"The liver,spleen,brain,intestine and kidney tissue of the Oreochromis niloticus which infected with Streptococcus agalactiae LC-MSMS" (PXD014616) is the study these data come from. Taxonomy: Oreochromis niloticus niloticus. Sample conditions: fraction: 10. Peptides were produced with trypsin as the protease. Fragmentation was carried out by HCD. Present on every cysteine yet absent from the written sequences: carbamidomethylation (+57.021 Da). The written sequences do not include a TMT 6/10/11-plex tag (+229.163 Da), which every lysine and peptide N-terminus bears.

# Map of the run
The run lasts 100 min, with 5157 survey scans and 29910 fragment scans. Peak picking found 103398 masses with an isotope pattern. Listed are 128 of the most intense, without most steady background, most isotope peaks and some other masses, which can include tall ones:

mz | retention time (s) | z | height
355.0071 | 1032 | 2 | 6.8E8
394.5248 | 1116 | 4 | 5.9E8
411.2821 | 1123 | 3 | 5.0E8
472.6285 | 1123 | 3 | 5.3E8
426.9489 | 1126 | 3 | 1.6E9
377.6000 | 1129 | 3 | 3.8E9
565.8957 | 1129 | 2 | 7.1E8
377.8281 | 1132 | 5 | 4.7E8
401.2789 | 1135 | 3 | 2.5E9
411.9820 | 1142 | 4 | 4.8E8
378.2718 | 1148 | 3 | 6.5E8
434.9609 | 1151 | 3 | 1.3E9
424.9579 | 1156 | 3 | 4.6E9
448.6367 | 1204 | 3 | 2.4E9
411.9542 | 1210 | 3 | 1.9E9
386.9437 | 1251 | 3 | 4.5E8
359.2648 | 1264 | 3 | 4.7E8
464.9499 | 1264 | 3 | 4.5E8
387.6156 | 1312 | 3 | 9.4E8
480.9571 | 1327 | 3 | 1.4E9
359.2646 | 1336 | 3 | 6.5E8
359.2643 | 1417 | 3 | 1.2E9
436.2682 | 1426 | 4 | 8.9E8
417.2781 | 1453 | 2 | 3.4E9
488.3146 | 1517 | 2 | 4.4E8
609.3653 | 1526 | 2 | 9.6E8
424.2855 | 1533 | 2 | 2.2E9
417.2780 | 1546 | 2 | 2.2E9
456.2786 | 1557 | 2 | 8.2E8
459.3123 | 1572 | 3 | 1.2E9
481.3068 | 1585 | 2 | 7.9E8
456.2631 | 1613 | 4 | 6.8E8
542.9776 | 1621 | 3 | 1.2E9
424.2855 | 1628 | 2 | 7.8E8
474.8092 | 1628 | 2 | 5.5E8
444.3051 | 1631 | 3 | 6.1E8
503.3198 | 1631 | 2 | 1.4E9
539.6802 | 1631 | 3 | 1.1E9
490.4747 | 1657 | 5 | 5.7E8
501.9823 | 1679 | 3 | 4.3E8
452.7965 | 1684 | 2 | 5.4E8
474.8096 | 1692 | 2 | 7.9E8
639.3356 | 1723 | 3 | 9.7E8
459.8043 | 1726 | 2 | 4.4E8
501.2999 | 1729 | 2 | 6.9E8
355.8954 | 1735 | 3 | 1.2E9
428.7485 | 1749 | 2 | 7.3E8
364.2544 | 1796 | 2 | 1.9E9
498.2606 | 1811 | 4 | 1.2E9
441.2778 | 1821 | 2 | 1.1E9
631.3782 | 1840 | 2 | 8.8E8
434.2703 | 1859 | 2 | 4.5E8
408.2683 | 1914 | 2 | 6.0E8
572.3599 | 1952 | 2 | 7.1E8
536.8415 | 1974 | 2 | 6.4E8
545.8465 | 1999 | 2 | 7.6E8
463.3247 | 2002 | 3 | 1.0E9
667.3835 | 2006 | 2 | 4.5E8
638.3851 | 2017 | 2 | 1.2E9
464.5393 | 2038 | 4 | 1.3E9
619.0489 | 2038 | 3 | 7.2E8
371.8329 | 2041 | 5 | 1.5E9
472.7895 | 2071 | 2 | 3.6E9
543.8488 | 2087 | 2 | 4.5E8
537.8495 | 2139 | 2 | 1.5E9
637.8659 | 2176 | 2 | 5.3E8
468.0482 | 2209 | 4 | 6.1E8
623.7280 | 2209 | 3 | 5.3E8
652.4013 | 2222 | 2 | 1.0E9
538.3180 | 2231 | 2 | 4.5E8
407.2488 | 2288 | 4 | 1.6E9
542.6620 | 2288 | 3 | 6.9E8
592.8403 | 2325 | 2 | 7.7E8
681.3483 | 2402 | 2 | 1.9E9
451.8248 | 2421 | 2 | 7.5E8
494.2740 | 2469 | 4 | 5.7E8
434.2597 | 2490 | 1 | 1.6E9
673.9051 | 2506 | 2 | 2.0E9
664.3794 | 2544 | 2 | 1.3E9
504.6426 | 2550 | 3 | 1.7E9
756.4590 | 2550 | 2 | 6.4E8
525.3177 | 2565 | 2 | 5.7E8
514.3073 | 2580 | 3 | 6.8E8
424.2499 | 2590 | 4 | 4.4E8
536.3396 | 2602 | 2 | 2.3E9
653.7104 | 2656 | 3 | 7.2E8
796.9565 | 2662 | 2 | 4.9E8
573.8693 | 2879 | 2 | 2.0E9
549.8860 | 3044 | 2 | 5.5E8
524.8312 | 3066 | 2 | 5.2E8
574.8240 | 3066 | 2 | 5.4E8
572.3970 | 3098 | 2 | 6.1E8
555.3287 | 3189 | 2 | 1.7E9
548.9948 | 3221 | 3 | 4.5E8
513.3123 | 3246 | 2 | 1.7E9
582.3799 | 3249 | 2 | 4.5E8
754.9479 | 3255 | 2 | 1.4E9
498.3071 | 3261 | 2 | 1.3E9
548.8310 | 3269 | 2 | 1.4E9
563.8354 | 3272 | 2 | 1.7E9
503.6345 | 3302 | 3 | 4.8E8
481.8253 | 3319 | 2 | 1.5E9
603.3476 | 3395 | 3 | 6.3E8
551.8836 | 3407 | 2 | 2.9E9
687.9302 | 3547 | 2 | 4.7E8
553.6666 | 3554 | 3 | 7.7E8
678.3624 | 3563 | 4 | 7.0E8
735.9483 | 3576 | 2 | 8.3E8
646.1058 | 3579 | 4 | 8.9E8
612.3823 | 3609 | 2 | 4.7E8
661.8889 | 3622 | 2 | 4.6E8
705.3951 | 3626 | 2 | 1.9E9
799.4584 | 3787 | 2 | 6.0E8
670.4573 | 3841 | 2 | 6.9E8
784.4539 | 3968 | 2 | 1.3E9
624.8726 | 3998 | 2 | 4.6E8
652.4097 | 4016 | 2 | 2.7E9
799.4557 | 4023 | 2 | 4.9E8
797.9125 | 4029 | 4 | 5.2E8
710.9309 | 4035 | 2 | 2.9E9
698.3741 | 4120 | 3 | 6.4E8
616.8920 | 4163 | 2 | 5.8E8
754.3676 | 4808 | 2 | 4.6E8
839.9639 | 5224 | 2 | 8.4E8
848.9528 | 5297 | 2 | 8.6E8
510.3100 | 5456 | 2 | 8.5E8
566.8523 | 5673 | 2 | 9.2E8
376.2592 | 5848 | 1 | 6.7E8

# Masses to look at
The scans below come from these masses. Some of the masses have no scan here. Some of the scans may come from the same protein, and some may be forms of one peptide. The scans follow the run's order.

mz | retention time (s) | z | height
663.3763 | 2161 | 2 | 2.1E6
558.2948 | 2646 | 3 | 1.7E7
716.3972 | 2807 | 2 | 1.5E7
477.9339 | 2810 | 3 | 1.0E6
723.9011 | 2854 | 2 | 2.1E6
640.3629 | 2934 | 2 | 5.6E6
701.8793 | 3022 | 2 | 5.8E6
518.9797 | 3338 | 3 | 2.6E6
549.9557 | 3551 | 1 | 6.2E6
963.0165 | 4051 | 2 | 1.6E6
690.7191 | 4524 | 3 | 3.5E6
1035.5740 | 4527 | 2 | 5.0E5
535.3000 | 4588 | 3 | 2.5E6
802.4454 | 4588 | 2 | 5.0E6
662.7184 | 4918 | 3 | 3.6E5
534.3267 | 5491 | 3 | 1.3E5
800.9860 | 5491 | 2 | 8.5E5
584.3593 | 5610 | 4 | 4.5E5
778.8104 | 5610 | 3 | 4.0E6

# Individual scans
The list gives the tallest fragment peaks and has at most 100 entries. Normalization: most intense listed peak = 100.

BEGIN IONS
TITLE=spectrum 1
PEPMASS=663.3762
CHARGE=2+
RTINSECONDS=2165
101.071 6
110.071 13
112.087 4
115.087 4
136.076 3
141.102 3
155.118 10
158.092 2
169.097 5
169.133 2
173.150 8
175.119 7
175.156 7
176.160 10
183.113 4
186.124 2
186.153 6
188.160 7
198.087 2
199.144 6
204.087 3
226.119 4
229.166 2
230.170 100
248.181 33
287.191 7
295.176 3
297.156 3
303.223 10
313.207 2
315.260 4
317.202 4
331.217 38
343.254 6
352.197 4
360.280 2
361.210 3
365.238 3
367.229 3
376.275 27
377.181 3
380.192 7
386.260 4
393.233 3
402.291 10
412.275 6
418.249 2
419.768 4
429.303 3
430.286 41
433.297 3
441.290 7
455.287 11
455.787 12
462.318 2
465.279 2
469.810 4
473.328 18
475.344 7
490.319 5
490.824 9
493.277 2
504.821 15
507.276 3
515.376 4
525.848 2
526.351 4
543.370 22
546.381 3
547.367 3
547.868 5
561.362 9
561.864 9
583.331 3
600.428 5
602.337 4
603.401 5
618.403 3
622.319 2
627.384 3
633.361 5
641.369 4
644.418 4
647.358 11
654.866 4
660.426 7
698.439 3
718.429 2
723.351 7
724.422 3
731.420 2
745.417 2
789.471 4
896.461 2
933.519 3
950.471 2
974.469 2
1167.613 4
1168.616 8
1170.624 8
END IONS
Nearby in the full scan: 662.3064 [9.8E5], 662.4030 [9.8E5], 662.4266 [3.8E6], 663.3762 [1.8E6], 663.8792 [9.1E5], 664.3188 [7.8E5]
Peak labels: 376.28 y1 +K | 490.32 y2 +N | 603.40 y3 +I | 718.43 y4 +D | 933.52 y6 +NT | 393.23 b1 +Y | 507.28 b2 +N | 723.35 b4 +TD | 950.47 b6 +IN | 365.24 a1 | 654.87 p-NH3²⁺ | 136.08 immonium Y | 230.17 cleaved tag
Rank 1: YNTDINK (likely, 70%); or another sequence or form (unlikely, 30%)
Source protein: Phospholipase D family member 4 (PLD4, I3K2H2), if the peptide is right

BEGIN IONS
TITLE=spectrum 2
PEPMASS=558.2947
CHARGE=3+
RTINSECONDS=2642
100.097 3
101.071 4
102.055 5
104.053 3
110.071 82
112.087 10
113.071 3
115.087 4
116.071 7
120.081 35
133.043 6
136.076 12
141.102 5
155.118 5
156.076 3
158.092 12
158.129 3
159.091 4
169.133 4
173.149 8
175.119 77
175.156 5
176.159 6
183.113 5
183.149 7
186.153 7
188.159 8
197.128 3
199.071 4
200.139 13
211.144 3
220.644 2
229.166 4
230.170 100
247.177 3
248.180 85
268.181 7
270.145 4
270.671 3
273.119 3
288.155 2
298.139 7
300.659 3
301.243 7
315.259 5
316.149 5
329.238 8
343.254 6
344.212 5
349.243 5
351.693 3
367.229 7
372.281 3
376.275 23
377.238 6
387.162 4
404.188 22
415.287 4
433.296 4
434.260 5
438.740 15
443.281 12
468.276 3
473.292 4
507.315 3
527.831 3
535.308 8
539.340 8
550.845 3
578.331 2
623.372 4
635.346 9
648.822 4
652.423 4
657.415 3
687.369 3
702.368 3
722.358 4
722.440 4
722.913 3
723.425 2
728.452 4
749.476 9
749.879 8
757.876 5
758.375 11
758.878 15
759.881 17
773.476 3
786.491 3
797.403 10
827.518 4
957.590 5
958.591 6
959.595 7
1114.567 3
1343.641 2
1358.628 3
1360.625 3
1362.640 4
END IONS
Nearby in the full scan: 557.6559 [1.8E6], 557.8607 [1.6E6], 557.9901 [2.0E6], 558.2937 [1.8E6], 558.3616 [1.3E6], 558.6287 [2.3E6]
Peak labels: 175.12 y1 +R | 404.19 y3 +ND | 438.74 y5²⁺ +KD | 648.82 y9²⁺ | 377.24 b1 +F | 434.26 b2 +G | 535.31 b3 +T | 797.40 b5 +FD | 635.35 b7²⁺ +KD | 749.88 b9²⁺ +ND | 158.09 y1-NH3 | 273.12 y2-NH3 | 387.16 y3-NH3 | 349.24 a1 | 507.32 a3 | 112.09 immonium R-NH3 | 120.08 immonium F | 230.17 cleaved tag
Rank 1: FGTFDKDNDR (confident, 99%)
Source protein: Uncharacterized protein (I3K9D3)

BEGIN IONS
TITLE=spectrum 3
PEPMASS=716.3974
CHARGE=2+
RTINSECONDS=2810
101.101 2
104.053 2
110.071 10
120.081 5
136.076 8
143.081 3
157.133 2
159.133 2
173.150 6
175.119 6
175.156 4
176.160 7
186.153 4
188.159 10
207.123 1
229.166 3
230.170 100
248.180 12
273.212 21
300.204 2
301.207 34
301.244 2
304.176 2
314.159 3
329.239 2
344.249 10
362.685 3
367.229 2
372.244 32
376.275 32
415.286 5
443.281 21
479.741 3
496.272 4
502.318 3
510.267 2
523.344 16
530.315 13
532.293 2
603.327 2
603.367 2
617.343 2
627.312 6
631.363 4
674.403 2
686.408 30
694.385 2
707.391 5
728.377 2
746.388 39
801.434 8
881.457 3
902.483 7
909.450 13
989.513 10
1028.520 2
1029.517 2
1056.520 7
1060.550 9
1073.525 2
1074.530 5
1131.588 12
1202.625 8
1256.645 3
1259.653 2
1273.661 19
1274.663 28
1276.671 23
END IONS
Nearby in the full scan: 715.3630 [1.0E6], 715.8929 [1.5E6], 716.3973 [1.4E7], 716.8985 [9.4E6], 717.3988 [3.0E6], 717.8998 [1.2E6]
Peak labels: 376.28 y1 +K | 523.34 y2 +F | 686.41 y3 +Y | 801.43 y4 +D | 902.48 y5 +T | 989.51 y6 +S | 1060.55 y7 +A | 1131.59 y8 +A | 301.21 b1 +A | 372.24 b2 +A | 443.28 b3 +A | 530.32 b4 +S | 631.36 b5 +T | 746.39 b6 +D | 909.45 b7 +Y | 1056.52 b8 +F | 728.38 b6-H2O | 273.21 a1 | 344.25 a2 | 415.29 a3 | 502.32 a4 | 603.37 a5 | 881.46 a7 | 1028.52 a8 | 707.39 p-H2O²⁺ | 143.08 int(AA) | 120.08 immonium F | 136.08 immonium Y | 230.17 cleaved tag | 1029.52 a8+i
Rank 1: AAASTDYFK (confident, 99%)
Source protein: Pyruvate dehydrogenase E1 component subunit alpha (LOC100709338, A0A669CDD9)

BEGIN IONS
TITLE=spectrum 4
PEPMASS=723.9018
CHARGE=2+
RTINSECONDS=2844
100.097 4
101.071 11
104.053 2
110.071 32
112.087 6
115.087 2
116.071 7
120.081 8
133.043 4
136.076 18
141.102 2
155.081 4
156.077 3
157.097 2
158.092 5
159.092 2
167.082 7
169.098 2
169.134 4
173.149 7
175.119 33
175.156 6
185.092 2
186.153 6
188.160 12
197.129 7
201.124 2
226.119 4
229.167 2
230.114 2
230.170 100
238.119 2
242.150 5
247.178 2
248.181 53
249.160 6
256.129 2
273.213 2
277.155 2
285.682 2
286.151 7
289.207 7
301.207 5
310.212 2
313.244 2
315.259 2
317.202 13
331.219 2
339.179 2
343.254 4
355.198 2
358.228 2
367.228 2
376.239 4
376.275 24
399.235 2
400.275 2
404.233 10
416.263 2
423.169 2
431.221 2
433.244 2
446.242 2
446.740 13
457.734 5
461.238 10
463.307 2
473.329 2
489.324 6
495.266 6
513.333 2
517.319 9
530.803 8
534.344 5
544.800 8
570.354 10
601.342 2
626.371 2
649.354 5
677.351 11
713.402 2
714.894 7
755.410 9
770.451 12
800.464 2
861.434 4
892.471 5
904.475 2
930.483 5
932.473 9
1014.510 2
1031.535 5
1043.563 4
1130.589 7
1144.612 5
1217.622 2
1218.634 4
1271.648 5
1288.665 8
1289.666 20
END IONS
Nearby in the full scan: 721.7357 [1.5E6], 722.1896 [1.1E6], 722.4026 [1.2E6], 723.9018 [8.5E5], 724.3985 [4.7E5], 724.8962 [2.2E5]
Peak labels: 175.12 y1 +R | 416.26 y3 +LQ | 770.45 y7 | 930.48 y8 +C | 1043.56 y9 +L | 1130.59 y10 +S | 317.20 b1 +S | 404.23 b2 +S | 517.32 b3 +L | 677.35 b4 +C | 861.43 b6 +PS | 932.47 b7 +A | 1031.54 b8 +V | 1144.61 b9 +L | 158.09 y1-NH3 | 286.15 y2-NH3 | 399.24 y3-NH3 | 289.21 a1 | 376.24 a2 | 489.32 a3 | 649.35 a4 | 904.48 a7 | 714.89 p-H2O²⁺ | 238.12 int(PSA-H2O) | 256.13 int(PSA) | 355.20 int(PSAV) | 101.07 immonium Q | 112.09 immonium R-NH3 | 133.04 immonium C(cam) | 230.17 cleaved tag
Rank 1: SSLCPSAVLQR (confident, 99%)
Source protein: Cullin-associated and neddylation-dissociated 1 (CAND2, I3KNM6)

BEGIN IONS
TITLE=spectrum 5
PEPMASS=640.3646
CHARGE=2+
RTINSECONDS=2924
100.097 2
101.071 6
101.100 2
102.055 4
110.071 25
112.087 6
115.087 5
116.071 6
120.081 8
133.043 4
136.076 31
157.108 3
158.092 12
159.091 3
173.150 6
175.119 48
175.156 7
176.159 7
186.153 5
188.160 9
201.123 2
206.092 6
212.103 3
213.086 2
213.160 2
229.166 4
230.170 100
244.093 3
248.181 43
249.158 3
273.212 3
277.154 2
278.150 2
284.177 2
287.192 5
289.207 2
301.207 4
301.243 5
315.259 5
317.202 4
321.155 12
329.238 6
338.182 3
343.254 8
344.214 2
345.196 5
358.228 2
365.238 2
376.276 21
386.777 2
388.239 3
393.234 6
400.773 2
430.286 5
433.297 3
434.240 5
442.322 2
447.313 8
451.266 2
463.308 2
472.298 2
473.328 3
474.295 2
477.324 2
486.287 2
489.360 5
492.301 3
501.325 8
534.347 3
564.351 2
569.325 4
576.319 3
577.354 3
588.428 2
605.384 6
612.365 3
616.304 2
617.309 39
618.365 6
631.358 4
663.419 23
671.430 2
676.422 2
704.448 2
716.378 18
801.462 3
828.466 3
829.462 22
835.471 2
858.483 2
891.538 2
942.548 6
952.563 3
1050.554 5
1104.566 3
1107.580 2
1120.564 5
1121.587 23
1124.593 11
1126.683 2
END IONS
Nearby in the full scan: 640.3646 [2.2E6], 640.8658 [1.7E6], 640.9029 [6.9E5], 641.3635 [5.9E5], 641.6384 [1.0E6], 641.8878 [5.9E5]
Peak labels: 175.12 y1 +R | 338.18 y2 +Y | 451.27 y3 +L | 564.35 y4 +L | 663.42 y5 +V | 835.47 y7 +GD | 287.19 b1 +G | 344.21 b2 +G | 617.31 b5 +TGD | 716.38 b6 +V | 829.46 b7 +L | 942.55 b8 +L | 157.11 y1-H2O | 158.09 y1-NH3 | 321.16 y2-NH3 | 434.24 y3-NH3 | 801.46 a7 | 631.36 p-H2O²⁺ | 112.09 immonium R-NH3 | 136.08 immonium Y | 230.17 cleaved tag
Rank 1: GGTGDVLLYR (confident, 99%)
Source protein: Cytochrome c oxidase subunit 7A1, mitochondrial (A0A669BHA3)

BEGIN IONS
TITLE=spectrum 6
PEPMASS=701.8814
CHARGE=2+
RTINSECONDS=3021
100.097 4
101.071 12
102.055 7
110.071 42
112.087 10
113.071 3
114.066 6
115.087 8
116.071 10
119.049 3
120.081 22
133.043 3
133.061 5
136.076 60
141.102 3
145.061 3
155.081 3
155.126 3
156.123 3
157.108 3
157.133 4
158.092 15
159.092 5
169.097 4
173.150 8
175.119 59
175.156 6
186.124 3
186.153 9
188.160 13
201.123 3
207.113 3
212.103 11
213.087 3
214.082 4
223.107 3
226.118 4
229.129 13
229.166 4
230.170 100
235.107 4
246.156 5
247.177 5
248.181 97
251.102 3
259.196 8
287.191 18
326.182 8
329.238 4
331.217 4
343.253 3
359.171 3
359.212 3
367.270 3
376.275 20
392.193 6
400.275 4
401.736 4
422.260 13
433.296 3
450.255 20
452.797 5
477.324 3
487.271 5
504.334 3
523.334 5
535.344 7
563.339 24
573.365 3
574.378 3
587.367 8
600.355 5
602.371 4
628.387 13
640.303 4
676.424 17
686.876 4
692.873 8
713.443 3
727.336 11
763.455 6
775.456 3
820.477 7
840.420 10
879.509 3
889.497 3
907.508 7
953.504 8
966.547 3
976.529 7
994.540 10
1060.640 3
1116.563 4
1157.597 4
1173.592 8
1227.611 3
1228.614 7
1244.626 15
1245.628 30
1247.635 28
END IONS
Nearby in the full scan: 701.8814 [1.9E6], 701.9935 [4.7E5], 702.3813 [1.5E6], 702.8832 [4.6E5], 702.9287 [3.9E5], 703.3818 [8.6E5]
Peak labels: 175.12 y1 +R | 246.16 y2 +A | 640.30 y6 | 727.34 y7 +S | 840.42 y8 +L | 953.50 y9 +L | 1116.56 y10 +Y | 287.19 b1 +G | 450.26 b2 +Y | 563.34 b3 +L | 676.42 b4 +L | 763.46 b5 +S | 820.48 b6 +G | 907.51 b7 +S | 994.54 b8 +S | 1157.60 b9 +Y | 157.11 y1-H2O | 158.09 y1-NH3 | 229.13 y2-NH3 | 392.19 y3-NH3 | 889.50 b7-H2O | 976.53 b8-H2O | 259.20 a1 | 422.26 a2 | 535.34 a3 | 879.51 a7 | 966.55 a8 | 692.87 p-H2O²⁺ | 112.09 immonium R-NH3 | 136.08 immonium Y | 230.17 cleaved tag
Rank 1: GYLLSGSSYAR (confident, 99%)
Source protein: Cullin-associated and neddylation-dissociated 1 (CAND2, I3KNM6)

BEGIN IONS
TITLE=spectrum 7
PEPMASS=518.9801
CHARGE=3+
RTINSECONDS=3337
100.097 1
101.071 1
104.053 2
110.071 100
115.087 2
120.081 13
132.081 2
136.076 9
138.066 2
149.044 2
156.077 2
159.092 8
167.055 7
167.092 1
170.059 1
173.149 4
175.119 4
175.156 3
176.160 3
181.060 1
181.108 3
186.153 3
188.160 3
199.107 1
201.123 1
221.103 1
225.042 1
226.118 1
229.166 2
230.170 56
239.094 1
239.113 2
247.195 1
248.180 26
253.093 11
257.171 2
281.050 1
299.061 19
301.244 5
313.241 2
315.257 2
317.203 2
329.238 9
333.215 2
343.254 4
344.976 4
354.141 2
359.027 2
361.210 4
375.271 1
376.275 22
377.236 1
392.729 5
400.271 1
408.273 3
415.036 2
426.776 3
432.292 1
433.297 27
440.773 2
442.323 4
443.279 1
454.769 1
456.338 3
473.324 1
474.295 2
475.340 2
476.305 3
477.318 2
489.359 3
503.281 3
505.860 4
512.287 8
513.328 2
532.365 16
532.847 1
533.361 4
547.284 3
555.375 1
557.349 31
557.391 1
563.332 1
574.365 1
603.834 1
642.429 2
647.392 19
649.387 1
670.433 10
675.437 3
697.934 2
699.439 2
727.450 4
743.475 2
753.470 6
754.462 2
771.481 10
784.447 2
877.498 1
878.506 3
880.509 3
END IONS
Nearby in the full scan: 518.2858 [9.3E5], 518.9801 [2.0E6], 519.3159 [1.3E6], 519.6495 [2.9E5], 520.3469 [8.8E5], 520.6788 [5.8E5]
Peak labels: 376.28 y1 +K | 433.30 y2 +G | 532.37 y3 +V | 647.39 y4 +D | 784.45 y5 +H | 392.73 y5²⁺ | 329.24 b1 +V | 442.32 b2 +L | 557.35 b3 +D | 670.43 b4 +L | 771.48 b5 +T | 454.77 b6²⁺ +H | 512.29 b7²⁺ +D | 753.47 b5-H2O | 503.28 b7-H2O²⁺ | 301.24 a1 | 221.10 int(TH-H2O) | 239.11 int(TH) | 253.09 int(HD) | 354.14 int(THD) | 110.07 immonium H | 230.17 cleaved tag
Rank 1: VLDLTHDVGK (confident, 99%)
Source protein: EMILIN-1 (LOC100707680, I3J5A2)

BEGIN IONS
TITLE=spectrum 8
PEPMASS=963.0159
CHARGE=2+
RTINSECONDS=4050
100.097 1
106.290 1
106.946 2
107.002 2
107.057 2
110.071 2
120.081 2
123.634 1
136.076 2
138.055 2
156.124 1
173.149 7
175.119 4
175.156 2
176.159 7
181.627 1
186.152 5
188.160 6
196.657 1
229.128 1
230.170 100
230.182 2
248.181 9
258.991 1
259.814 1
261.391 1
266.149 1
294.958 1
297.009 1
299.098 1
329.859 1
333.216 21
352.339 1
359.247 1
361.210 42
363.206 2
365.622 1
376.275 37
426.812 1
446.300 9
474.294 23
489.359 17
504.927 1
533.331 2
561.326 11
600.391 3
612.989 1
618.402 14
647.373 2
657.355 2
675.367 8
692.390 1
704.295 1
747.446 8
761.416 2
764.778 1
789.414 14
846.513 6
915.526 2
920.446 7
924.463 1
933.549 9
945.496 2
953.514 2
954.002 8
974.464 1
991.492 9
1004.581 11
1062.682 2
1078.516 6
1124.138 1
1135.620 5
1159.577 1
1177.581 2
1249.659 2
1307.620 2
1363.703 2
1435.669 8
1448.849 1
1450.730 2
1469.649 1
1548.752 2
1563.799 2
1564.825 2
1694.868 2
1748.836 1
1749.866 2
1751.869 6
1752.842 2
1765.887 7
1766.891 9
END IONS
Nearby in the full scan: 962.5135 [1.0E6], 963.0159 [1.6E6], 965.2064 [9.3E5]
Peak labels: 376.28 y1 +K | 489.36 y2 +L | 618.40 y3 +E | 747.45 y4 +E | 846.51 y5 +V | 933.55 y6 +S | 1004.58 y7 +A | 1135.62 y8 +M | 1249.66 y9 +N | 1363.70 y10 +N | 1450.73 y11 +S | 1563.80 y12 +L | 361.21 b1 +M | 474.29 b2 +L | 561.33 b3 +S | 675.37 b4 +N | 789.41 b5 +N | 920.45 b6 +M | 991.49 b7 +A | 1078.52 b8 +S | 1177.58 b9 +V | 1435.67 b11 +EE | 1548.75 b12 +L | 359.25 y1-NH3 | 600.39 y3-H2O | 915.53 y6-H2O | 657.36 b4-H2O | 974.46 b7-NH3 | 1159.58 b9-H2O | 333.22 a1 | 446.30 a2 | 533.33 a3 | 647.37 a4 | 761.42 a5 | 953.51 p-H2O²⁺ | 954.00 p-NH3²⁺ | 230.17 cleaved tag
Rank 1: MLSNNMASVEELK selected as M+1 (confident, 99%)
Source protein: Pyruvate dehydrogenase E1 component subunit alpha (LOC100709338, A0A669CDD9)

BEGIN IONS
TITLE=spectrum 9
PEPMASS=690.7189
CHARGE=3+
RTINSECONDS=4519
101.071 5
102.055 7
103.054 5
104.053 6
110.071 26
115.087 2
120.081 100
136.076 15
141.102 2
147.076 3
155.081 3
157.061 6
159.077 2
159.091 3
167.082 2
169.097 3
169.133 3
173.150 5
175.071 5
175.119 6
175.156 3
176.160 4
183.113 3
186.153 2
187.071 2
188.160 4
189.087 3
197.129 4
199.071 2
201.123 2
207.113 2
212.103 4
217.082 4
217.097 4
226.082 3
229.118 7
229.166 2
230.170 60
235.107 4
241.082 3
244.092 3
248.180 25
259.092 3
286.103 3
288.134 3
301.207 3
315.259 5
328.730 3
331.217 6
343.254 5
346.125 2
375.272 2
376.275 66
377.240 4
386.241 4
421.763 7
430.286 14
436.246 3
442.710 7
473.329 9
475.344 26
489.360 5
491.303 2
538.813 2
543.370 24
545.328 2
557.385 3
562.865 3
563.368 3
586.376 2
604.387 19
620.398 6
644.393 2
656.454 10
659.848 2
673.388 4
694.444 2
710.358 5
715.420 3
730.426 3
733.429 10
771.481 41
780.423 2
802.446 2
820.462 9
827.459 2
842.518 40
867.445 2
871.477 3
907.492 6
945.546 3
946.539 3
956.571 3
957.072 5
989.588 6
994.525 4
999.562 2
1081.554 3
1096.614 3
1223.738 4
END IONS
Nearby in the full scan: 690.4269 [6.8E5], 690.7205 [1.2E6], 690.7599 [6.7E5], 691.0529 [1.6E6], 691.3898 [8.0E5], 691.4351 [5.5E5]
Peak labels: 376.28 y1 +K | 475.34 y2 +V | 604.39 y3 +E | 733.43 y4 +E | 820.46 y5 +S | 907.49 y6 +S | 994.53 y7 +S | 1081.55 y8 +S | 331.22 b1 +T | 430.29 b2 +V | 543.37 b3 +I | 656.45 b4 +L | 771.48 b5 +D | 842.52 b6 +A | 989.59 b7 +F | 586.38 y3-H2O | 715.42 y4-H2O | 802.45 y5-H2O | 147.08 int(SS-CO) | 157.06 int(SS-H2O) | 159.08 int(DA-CO) | 175.07 int(SS) | 187.07 int(DA) | 189.09 int(SE-CO) | 199.07 int(SE-H2O) | 201.12 int(LD-CO) | 207.11 int(FS-CO) | 217.08 int(SE) | 217.10 int(FS-H2O) | 229.12 int(LD) | 235.11 int(FS) | 241.08 int(EE-H2O) | 259.09 int(EE) | 346.13 int(SEE) | 102.06 immonium E | 120.08 immonium F | 230.17 cleaved tag
Rank 1: TVILDAFSSSSEEVK (confident, 99%)
Source protein: Cullin-associated and neddylation-dissociated 1 (CAND2, I3KNM6)

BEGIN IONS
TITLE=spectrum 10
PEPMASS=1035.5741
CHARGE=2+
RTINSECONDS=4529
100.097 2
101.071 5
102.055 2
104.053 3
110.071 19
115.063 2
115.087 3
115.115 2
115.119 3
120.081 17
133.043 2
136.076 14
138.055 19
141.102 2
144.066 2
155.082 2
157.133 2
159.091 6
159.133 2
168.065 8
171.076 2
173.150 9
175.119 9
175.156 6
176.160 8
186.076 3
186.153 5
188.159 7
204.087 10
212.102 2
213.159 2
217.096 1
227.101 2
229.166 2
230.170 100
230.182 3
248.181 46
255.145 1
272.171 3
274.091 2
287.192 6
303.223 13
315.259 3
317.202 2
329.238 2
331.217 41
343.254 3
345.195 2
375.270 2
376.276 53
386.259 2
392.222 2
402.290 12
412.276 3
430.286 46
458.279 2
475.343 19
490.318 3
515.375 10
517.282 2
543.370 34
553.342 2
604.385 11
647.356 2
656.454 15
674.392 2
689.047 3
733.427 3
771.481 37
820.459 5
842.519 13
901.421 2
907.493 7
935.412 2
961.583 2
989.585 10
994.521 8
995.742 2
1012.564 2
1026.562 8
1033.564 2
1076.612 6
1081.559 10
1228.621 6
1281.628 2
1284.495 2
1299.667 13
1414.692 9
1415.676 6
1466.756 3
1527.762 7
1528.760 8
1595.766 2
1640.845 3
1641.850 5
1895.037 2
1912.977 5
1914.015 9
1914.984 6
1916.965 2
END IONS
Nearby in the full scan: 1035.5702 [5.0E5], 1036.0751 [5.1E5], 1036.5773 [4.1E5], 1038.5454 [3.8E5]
Same neutral mass as scan 9, in a different charge state and at about the same time. Recurring here: that scan's y1, y2, y3, y4, y5, y6, y7 and y8.
Peak labels: 376.28 y1 +K | 475.34 y2 +V | 604.39 y3 +E | 733.43 y4 +E | 820.46 y5 +S | 907.49 y6 +S | 994.52 y7 +S | 1081.56 y8 +S | 1228.62 y9 +F | 1299.67 y10 +A | 1414.69 y11 +D | 1527.76 y12 +L | 1640.85 y13 +I | 331.22 b1 +T | 430.29 b2 +V | 543.37 b3 +I | 656.45 b4 +L | 771.48 b5 +D | 842.52 b6 +A | 989.59 b7 +F | 1076.61 b8 +S | 1466.76 b12 | 412.28 b2-H2O | 303.22 a1 | 402.29 a2 | 515.38 a3 | 1026.56 p-H2O²⁺ | 213.16 int(VI) | 102.06 immonium E | 120.08 immonium F | 230.17 cleaved tag | 1528.76 y12+i
Rank 1: TVILDAFSSSSEEVK (confident, 99%)
Source protein: Cullin-associated and neddylation-dissociated 1 (CAND2, I3KNM6)

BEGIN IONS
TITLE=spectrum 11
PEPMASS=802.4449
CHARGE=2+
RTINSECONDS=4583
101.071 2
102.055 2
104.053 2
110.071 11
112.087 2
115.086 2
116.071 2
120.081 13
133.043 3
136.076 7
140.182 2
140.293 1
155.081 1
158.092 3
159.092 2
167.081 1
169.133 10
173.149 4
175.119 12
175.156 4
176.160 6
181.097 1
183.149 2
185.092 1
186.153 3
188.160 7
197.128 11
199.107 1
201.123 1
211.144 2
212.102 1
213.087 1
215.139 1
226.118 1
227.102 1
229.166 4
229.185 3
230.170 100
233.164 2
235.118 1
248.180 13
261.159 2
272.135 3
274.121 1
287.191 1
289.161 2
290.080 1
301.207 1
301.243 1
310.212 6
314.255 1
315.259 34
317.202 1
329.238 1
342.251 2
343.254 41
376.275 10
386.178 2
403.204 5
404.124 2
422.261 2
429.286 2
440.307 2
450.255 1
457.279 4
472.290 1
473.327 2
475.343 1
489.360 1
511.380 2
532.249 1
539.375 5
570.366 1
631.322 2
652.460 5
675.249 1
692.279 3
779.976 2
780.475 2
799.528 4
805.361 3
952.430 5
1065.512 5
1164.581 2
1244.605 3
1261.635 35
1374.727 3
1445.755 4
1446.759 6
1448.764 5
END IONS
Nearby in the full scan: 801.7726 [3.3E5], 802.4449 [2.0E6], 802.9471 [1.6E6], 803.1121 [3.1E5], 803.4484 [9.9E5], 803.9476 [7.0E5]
Peak labels: 175.12 y1 +R | 289.16 y2 +N | 403.20 y3 +N | 532.25 y4 +E | 692.28 y5 +C | 805.36 y6 +I | 952.43 y7 +F | 1065.51 y8 +I | 1164.58 y9 +V | 1261.64 y10 +P | 631.32 y10²⁺ | 343.25 b1 +L | 440.31 b2 +P | 539.38 b3 +V | 652.46 b4 +I | 799.53 b5 +F | 158.09 y1-NH3 | 272.14 y2-NH3 | 386.18 y3-NH3 | 675.25 y5-NH3 | 1244.61 y10-NH3 | 315.26 a1 | 511.38 a3 | 310.21 int(PVI) | 404.12 int(CEN) | 457.28 int(PVIF) | 570.37 int(PVIFI) | 102.06 immonium E | 112.09 immonium R-NH3 | 120.08 immonium F | 133.04 immonium C(cam) | 230.17 cleaved tag
Rank 1: LPVIFICENNR (confident, 99%)
Source protein: Pyruvate dehydrogenase E1 component subunit alpha (LOC100709338, A0A669CDD9)

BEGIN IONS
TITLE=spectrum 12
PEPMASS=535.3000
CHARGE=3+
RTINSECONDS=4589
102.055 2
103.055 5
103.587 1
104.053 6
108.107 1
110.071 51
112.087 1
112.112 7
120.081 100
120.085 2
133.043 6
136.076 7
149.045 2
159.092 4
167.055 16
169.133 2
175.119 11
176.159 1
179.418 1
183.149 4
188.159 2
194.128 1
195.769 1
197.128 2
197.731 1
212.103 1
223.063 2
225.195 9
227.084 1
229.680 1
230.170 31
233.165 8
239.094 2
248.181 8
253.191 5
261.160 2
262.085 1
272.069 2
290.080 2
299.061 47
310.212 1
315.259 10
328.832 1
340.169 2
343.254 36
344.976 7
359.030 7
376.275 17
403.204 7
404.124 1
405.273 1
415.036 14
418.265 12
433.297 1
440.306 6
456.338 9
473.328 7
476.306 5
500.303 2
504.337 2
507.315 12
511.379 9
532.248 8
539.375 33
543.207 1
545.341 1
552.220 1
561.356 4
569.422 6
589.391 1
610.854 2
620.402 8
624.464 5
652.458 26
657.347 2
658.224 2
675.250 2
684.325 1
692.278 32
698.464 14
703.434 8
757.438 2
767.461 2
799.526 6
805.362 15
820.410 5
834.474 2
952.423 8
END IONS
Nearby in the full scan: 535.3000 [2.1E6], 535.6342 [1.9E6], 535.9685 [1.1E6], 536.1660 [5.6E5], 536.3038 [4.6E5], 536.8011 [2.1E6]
Same neutral mass as scan 11, in a different charge state and at about the same time. Recurring here: scan 11's b4, b5, y1, y3, y4, y5, y6 and y7.
Peak labels: 175.12 y1 +R | 403.20 y3 +NN | 532.25 y4 +E | 692.28 y5 +C | 805.36 y6 +I | 952.42 y7 +F | 343.25 b1 +L | 440.31 b2 +P | 539.38 b3 +V | 652.46 b4 +I | 799.53 b5 +F | 675.25 y5-NH3 | 315.26 a1 | 511.38 a3 | 624.46 a4 | 169.13 int(PV-CO) | 197.13 int(PV) | 233.17 int(IF-CO) | 261.16 int(IF) | 262.09 int(CE-CO) | 272.07 int(CE-H2O) | 290.08 int(CE) | 310.21 int(PVI) | 404.12 int(CEN) | 102.06 immonium E | 112.09 immonium R-NH3 | 120.08 immonium F | 133.04 immonium C(cam) | 230.17 cleaved tag
Rank 1: LPVIFICENNR (confident, 99%)
Source protein: Pyruvate dehydrogenase E1 component subunit alpha (LOC100709338, A0A669CDD9)

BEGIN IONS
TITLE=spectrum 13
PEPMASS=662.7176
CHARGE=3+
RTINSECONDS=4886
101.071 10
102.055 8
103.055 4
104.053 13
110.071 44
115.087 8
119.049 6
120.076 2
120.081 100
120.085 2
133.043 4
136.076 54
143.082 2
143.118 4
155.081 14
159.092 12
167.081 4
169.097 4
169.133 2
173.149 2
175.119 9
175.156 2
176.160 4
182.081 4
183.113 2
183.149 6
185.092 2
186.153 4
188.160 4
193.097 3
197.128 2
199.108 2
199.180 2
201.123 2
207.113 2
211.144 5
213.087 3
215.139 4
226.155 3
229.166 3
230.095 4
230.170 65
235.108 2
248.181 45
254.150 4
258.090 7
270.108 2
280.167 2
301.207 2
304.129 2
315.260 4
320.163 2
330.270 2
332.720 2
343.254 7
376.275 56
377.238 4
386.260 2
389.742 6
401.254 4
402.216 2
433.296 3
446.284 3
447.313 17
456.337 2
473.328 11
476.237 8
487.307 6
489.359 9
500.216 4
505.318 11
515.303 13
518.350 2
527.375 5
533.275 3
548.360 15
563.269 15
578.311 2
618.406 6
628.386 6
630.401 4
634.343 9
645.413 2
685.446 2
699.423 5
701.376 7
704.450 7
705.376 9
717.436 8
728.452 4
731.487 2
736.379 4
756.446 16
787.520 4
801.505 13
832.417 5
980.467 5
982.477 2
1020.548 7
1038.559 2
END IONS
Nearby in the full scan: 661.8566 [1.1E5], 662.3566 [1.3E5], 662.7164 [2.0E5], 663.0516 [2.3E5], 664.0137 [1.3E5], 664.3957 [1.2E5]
Peak labels: 376.28 y1 +K | 447.31 y2 +A | 548.36 y3 +T | 704.45 y5 +GV | 801.51 y6 +P | 401.25 y6²⁺ | 343.25 b1 +L | 630.40 b4 +SSL | 717.44 b5 +S | 1038.56 b8 +FSS | 699.42 b5-H2O | 1020.55 b8-H2O | 315.26 a1 | 254.15 int(PGV) | 120.08 immonium F | 230.17 cleaved tag
Rank 1: LSSLSFSSFPGVTAK (probable, 90%)
Source protein: Transmembrane p24 trafficking protein 8 (TMED8, I3KWB6)

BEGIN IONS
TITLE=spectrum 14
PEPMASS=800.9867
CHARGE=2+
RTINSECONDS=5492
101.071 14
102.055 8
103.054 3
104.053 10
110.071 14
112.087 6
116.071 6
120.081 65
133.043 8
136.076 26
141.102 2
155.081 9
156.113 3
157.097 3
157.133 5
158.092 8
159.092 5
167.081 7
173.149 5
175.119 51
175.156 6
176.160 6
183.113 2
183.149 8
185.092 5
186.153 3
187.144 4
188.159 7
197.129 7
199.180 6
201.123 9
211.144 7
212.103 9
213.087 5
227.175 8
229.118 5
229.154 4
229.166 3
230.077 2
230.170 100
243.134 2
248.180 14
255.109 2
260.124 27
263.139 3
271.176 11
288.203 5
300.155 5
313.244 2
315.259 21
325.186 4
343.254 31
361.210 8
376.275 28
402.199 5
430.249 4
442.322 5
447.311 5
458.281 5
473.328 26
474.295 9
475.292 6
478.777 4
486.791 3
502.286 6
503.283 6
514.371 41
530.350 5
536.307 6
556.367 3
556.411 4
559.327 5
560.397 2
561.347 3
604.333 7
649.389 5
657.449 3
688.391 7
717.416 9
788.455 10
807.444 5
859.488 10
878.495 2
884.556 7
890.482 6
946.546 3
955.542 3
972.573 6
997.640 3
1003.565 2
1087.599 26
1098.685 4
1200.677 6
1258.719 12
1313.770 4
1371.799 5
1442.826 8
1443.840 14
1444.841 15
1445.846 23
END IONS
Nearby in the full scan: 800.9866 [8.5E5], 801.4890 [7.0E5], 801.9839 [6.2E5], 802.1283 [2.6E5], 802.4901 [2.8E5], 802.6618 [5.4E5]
Peak labels: 175.12 y1 +R | 288.20 y2 +L | 514.37 y4 +IL | 884.56 y8 | 997.64 y9 +L | 1098.69 y10 +T | 1258.72 y11 +C | 343.25 b1 +L | 503.28 b2 +C | 604.33 b3 +T | 717.42 b4 +L | 788.46 b5 +A | 859.49 b6 +A | 972.57 b7 +L | 1087.60 b8 +D | 1200.68 b9 +I | 1313.77 b10 +L | 158.09 y1-NH3 | 271.18 y2-NH3 | 315.26 a1 | 475.29 a2 | 300.16 int(ALD) | 112.09 immonium R-NH3 | 133.04 immonium C(cam) | 230.17 cleaved tag
Rank 1: LCTLAALDILLR (confident, 99%)
Source protein: Cullin-associated and neddylation-dissociated 1 (CAND2, I3KNM6)

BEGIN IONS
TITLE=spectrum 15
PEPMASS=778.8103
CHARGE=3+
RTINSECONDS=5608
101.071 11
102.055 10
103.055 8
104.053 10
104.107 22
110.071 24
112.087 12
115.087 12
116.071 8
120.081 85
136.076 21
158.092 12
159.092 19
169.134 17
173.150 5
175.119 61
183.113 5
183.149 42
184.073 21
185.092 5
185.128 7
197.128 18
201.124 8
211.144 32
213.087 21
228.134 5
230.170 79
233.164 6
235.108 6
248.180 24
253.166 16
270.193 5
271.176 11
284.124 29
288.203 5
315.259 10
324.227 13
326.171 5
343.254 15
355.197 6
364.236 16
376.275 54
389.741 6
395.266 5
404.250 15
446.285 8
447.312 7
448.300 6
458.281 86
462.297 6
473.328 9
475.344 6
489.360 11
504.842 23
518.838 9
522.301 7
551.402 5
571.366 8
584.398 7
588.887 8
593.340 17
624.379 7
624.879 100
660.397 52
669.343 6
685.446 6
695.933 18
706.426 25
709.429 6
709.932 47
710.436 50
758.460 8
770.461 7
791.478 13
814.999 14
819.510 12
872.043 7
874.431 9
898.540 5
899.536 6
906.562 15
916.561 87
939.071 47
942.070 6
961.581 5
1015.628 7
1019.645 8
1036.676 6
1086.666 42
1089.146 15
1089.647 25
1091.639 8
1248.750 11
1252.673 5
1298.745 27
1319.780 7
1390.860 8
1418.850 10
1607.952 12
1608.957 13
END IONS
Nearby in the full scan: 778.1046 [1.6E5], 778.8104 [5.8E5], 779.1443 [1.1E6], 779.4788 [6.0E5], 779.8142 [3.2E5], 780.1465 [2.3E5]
Peak labels: 175.12 y1 +R | 288.20 y2 +L | 522.30 y4 +SF | 593.34 y5 +A | 706.43 y6 +L | 819.51 y7 +I | 916.56 y8 +P | 1015.63 y9 +V | 1086.67 y10 +A | 1298.75 y12 +PD | 1607.95 y15 +PVL | 939.07 y17²⁺ +LR | 343.25 b1 +I | 458.28 b2 +D | 571.37 b3 +L | 364.24 b4²⁺ +R | 462.30 b6²⁺ +PV | 1036.68 b7 +L | 518.84 b7²⁺ | 1248.75 b9 +PD | 624.88 b9²⁺ | 1319.78 b10 +A | 660.40 b10²⁺ | 1418.85 b11 +V | 709.93 b11²⁺ | 758.46 b12²⁺ +P | 815.00 b13²⁺ +I | 158.09 y1-NH3 | 270.19 y2-H2O | 271.18 y2-NH3 | 899.54 y8-NH3 | 710.44 b4-NH3 | 404.25 b5-NH3²⁺ | 906.56 b6-NH3 | 1019.65 b7-NH3 | 942.07 b16-NH3²⁺ | 315.26 a1 | 1390.86 a11 | 169.13 int(PV-CO) | 183.15 int(LP-CO) | 185.09 int(PD-CO) | 185.13 int(LA) | 197.13 int(PV) | 211.14 int(LP) | 213.09 int(PD) | 235.11 int(SF) | 284.12 int(PDA) | 324.23 int(PIL) | 326.17 int(LPD) | 395.27 int(PILA) | 112.09 immonium R-NH3 | 120.08 immonium F | 230.17 cleaved tag | 1608.96 y15+i
Rank 1: IDLRPVLPDAVPILASFLR (confident, 99%)
Source protein: Cullin-associated and neddylation-dissociated 1 (CAND2, I3KNM6)

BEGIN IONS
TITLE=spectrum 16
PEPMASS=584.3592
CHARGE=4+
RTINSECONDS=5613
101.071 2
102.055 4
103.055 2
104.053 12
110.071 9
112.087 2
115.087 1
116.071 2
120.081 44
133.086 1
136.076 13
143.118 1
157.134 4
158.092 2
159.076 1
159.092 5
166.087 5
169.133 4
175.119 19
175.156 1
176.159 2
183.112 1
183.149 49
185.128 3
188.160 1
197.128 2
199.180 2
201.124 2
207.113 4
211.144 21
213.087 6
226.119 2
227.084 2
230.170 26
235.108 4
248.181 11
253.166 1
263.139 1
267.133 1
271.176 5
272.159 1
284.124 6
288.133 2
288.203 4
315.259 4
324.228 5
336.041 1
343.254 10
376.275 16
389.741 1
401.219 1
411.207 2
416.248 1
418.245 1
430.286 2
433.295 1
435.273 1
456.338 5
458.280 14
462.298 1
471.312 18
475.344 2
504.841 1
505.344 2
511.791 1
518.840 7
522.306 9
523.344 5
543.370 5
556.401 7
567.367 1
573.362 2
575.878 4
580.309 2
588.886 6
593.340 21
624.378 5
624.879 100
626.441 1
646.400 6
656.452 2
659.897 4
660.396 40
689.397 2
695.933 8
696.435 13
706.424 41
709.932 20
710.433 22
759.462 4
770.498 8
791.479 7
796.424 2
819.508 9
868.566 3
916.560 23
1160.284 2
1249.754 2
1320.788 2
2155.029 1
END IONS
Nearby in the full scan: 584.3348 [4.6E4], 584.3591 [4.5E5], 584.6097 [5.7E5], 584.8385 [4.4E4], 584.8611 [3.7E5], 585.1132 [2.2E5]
Same neutral mass as scan 15, in a different charge state and at about the same time. Shared peaks include that scan's b11²⁺, y1, y2, y4, y5, y6, y7 and y8.
Peak labels: 175.12 y1 +R | 288.20 y2 +L | 435.27 y3 +F | 522.31 y4 +S | 593.34 y5 +A | 706.42 y6 +L | 819.51 y7 +I | 916.56 y8 +P | 343.25 b1 +I | 458.28 b2 +D | 462.30 b6²⁺ | 518.84 b7²⁺ +L | 567.37 b8²⁺ +P | 624.88 b9²⁺ +D | 660.40 b10²⁺ +A | 709.93 b11²⁺ +V | 158.09 y1-NH3 | 271.18 y2-NH3 | 418.25 y3-NH3 | 689.40 y6-NH3 | 710.43 b4-NH3 | 315.26 a1 | 430.29 a2 | 543.37 a3 | 157.13 int(LA-CO) | 159.08 int(AS) | 169.13 int(PV-CO) | 183.15 int(LP-CO) | 185.13 int(LA) | 197.13 int(PV) | 207.11 int(SF-CO) | 211.14 int(LP) | 213.09 int(PD) | 235.11 int(SF) | 272.16 int(LAS) | 284.12 int(PDA) | 324.23 int(PIL) | 112.09 immonium R-NH3 | 120.08 immonium F | 230.17 cleaved tag
Rank 1: IDLRPVLPDAVPILASFLR (confident, 99%)
Source protein: Cullin-associated and neddylation-dissociated 1 (CAND2, I3KNM6)

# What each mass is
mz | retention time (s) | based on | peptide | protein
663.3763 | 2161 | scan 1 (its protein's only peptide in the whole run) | YNTDINK (uncertain) | PLD4, if the peptide is right (rests on one peptide)
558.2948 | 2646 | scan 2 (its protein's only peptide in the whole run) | FGTFDKDNDR | Uncharacterized protein (I3K9D3) (rests on one peptide)
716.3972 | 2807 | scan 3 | AAASTDYFK | Pyruvate dehydrogenase E1 component subunit alpha (A0A669CDD9)
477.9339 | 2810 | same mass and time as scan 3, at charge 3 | AAASTDYFK | Pyruvate dehydrogenase E1 component subunit alpha (A0A669CDD9)
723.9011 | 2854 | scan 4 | SSLCPSAVLQR | CAND2
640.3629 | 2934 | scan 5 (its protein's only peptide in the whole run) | GGTGDVLLYR | Cytochrome c oxidase subunit 7A1, mitochondrial (A0A669BHA3) (rests on one peptide)
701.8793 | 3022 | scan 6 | GYLLSGSSYAR | CAND2
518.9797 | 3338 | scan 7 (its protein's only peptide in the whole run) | VLDLTHDVGK | EMILIN-1 (I3J5A2) (rests on one peptide)
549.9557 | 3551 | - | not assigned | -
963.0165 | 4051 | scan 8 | MLSNNMASVEELK selected as M+1 | Pyruvate dehydrogenase E1 component subunit alpha (A0A669CDD9)
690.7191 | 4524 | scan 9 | TVILDAFSSSSEEVK | CAND2
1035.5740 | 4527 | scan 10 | TVILDAFSSSSEEVK | CAND2
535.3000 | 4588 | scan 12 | LPVIFICENNR | Pyruvate dehydrogenase E1 component subunit alpha (A0A669CDD9)
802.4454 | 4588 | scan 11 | LPVIFICENNR | Pyruvate dehydrogenase E1 component subunit alpha (A0A669CDD9)
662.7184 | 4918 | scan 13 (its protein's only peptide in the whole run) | LSSLSFSSFPGVTAK | TMED8 (rests on one peptide)
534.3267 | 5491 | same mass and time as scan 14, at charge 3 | LCTLAALDILLR | CAND2
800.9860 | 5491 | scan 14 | LCTLAALDILLR | CAND2
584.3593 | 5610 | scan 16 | IDLRPVLPDAVPILASFLR | CAND2
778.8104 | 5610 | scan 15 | IDLRPVLPDAVPILASFLR | CAND2

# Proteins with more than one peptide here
- Scans 3, 8, 11 and 12: 3 peptides of Pyruvate dehydrogenase E1 component subunit alpha (LOC100709338, A0A669CDD9). These scans cover residues 221-231, 241-249 and 329-341 of its 395 residues.
- Scans 4, 6, 9, 10, 14, 15 and 16: 5 peptides of Cullin-associated and neddylation-dissociated 1 (CAND2, I3KNM6). These scans cover residues 584-602, 610-621, 802-816, 914-924 and 1073-1083 of its 1172 residues.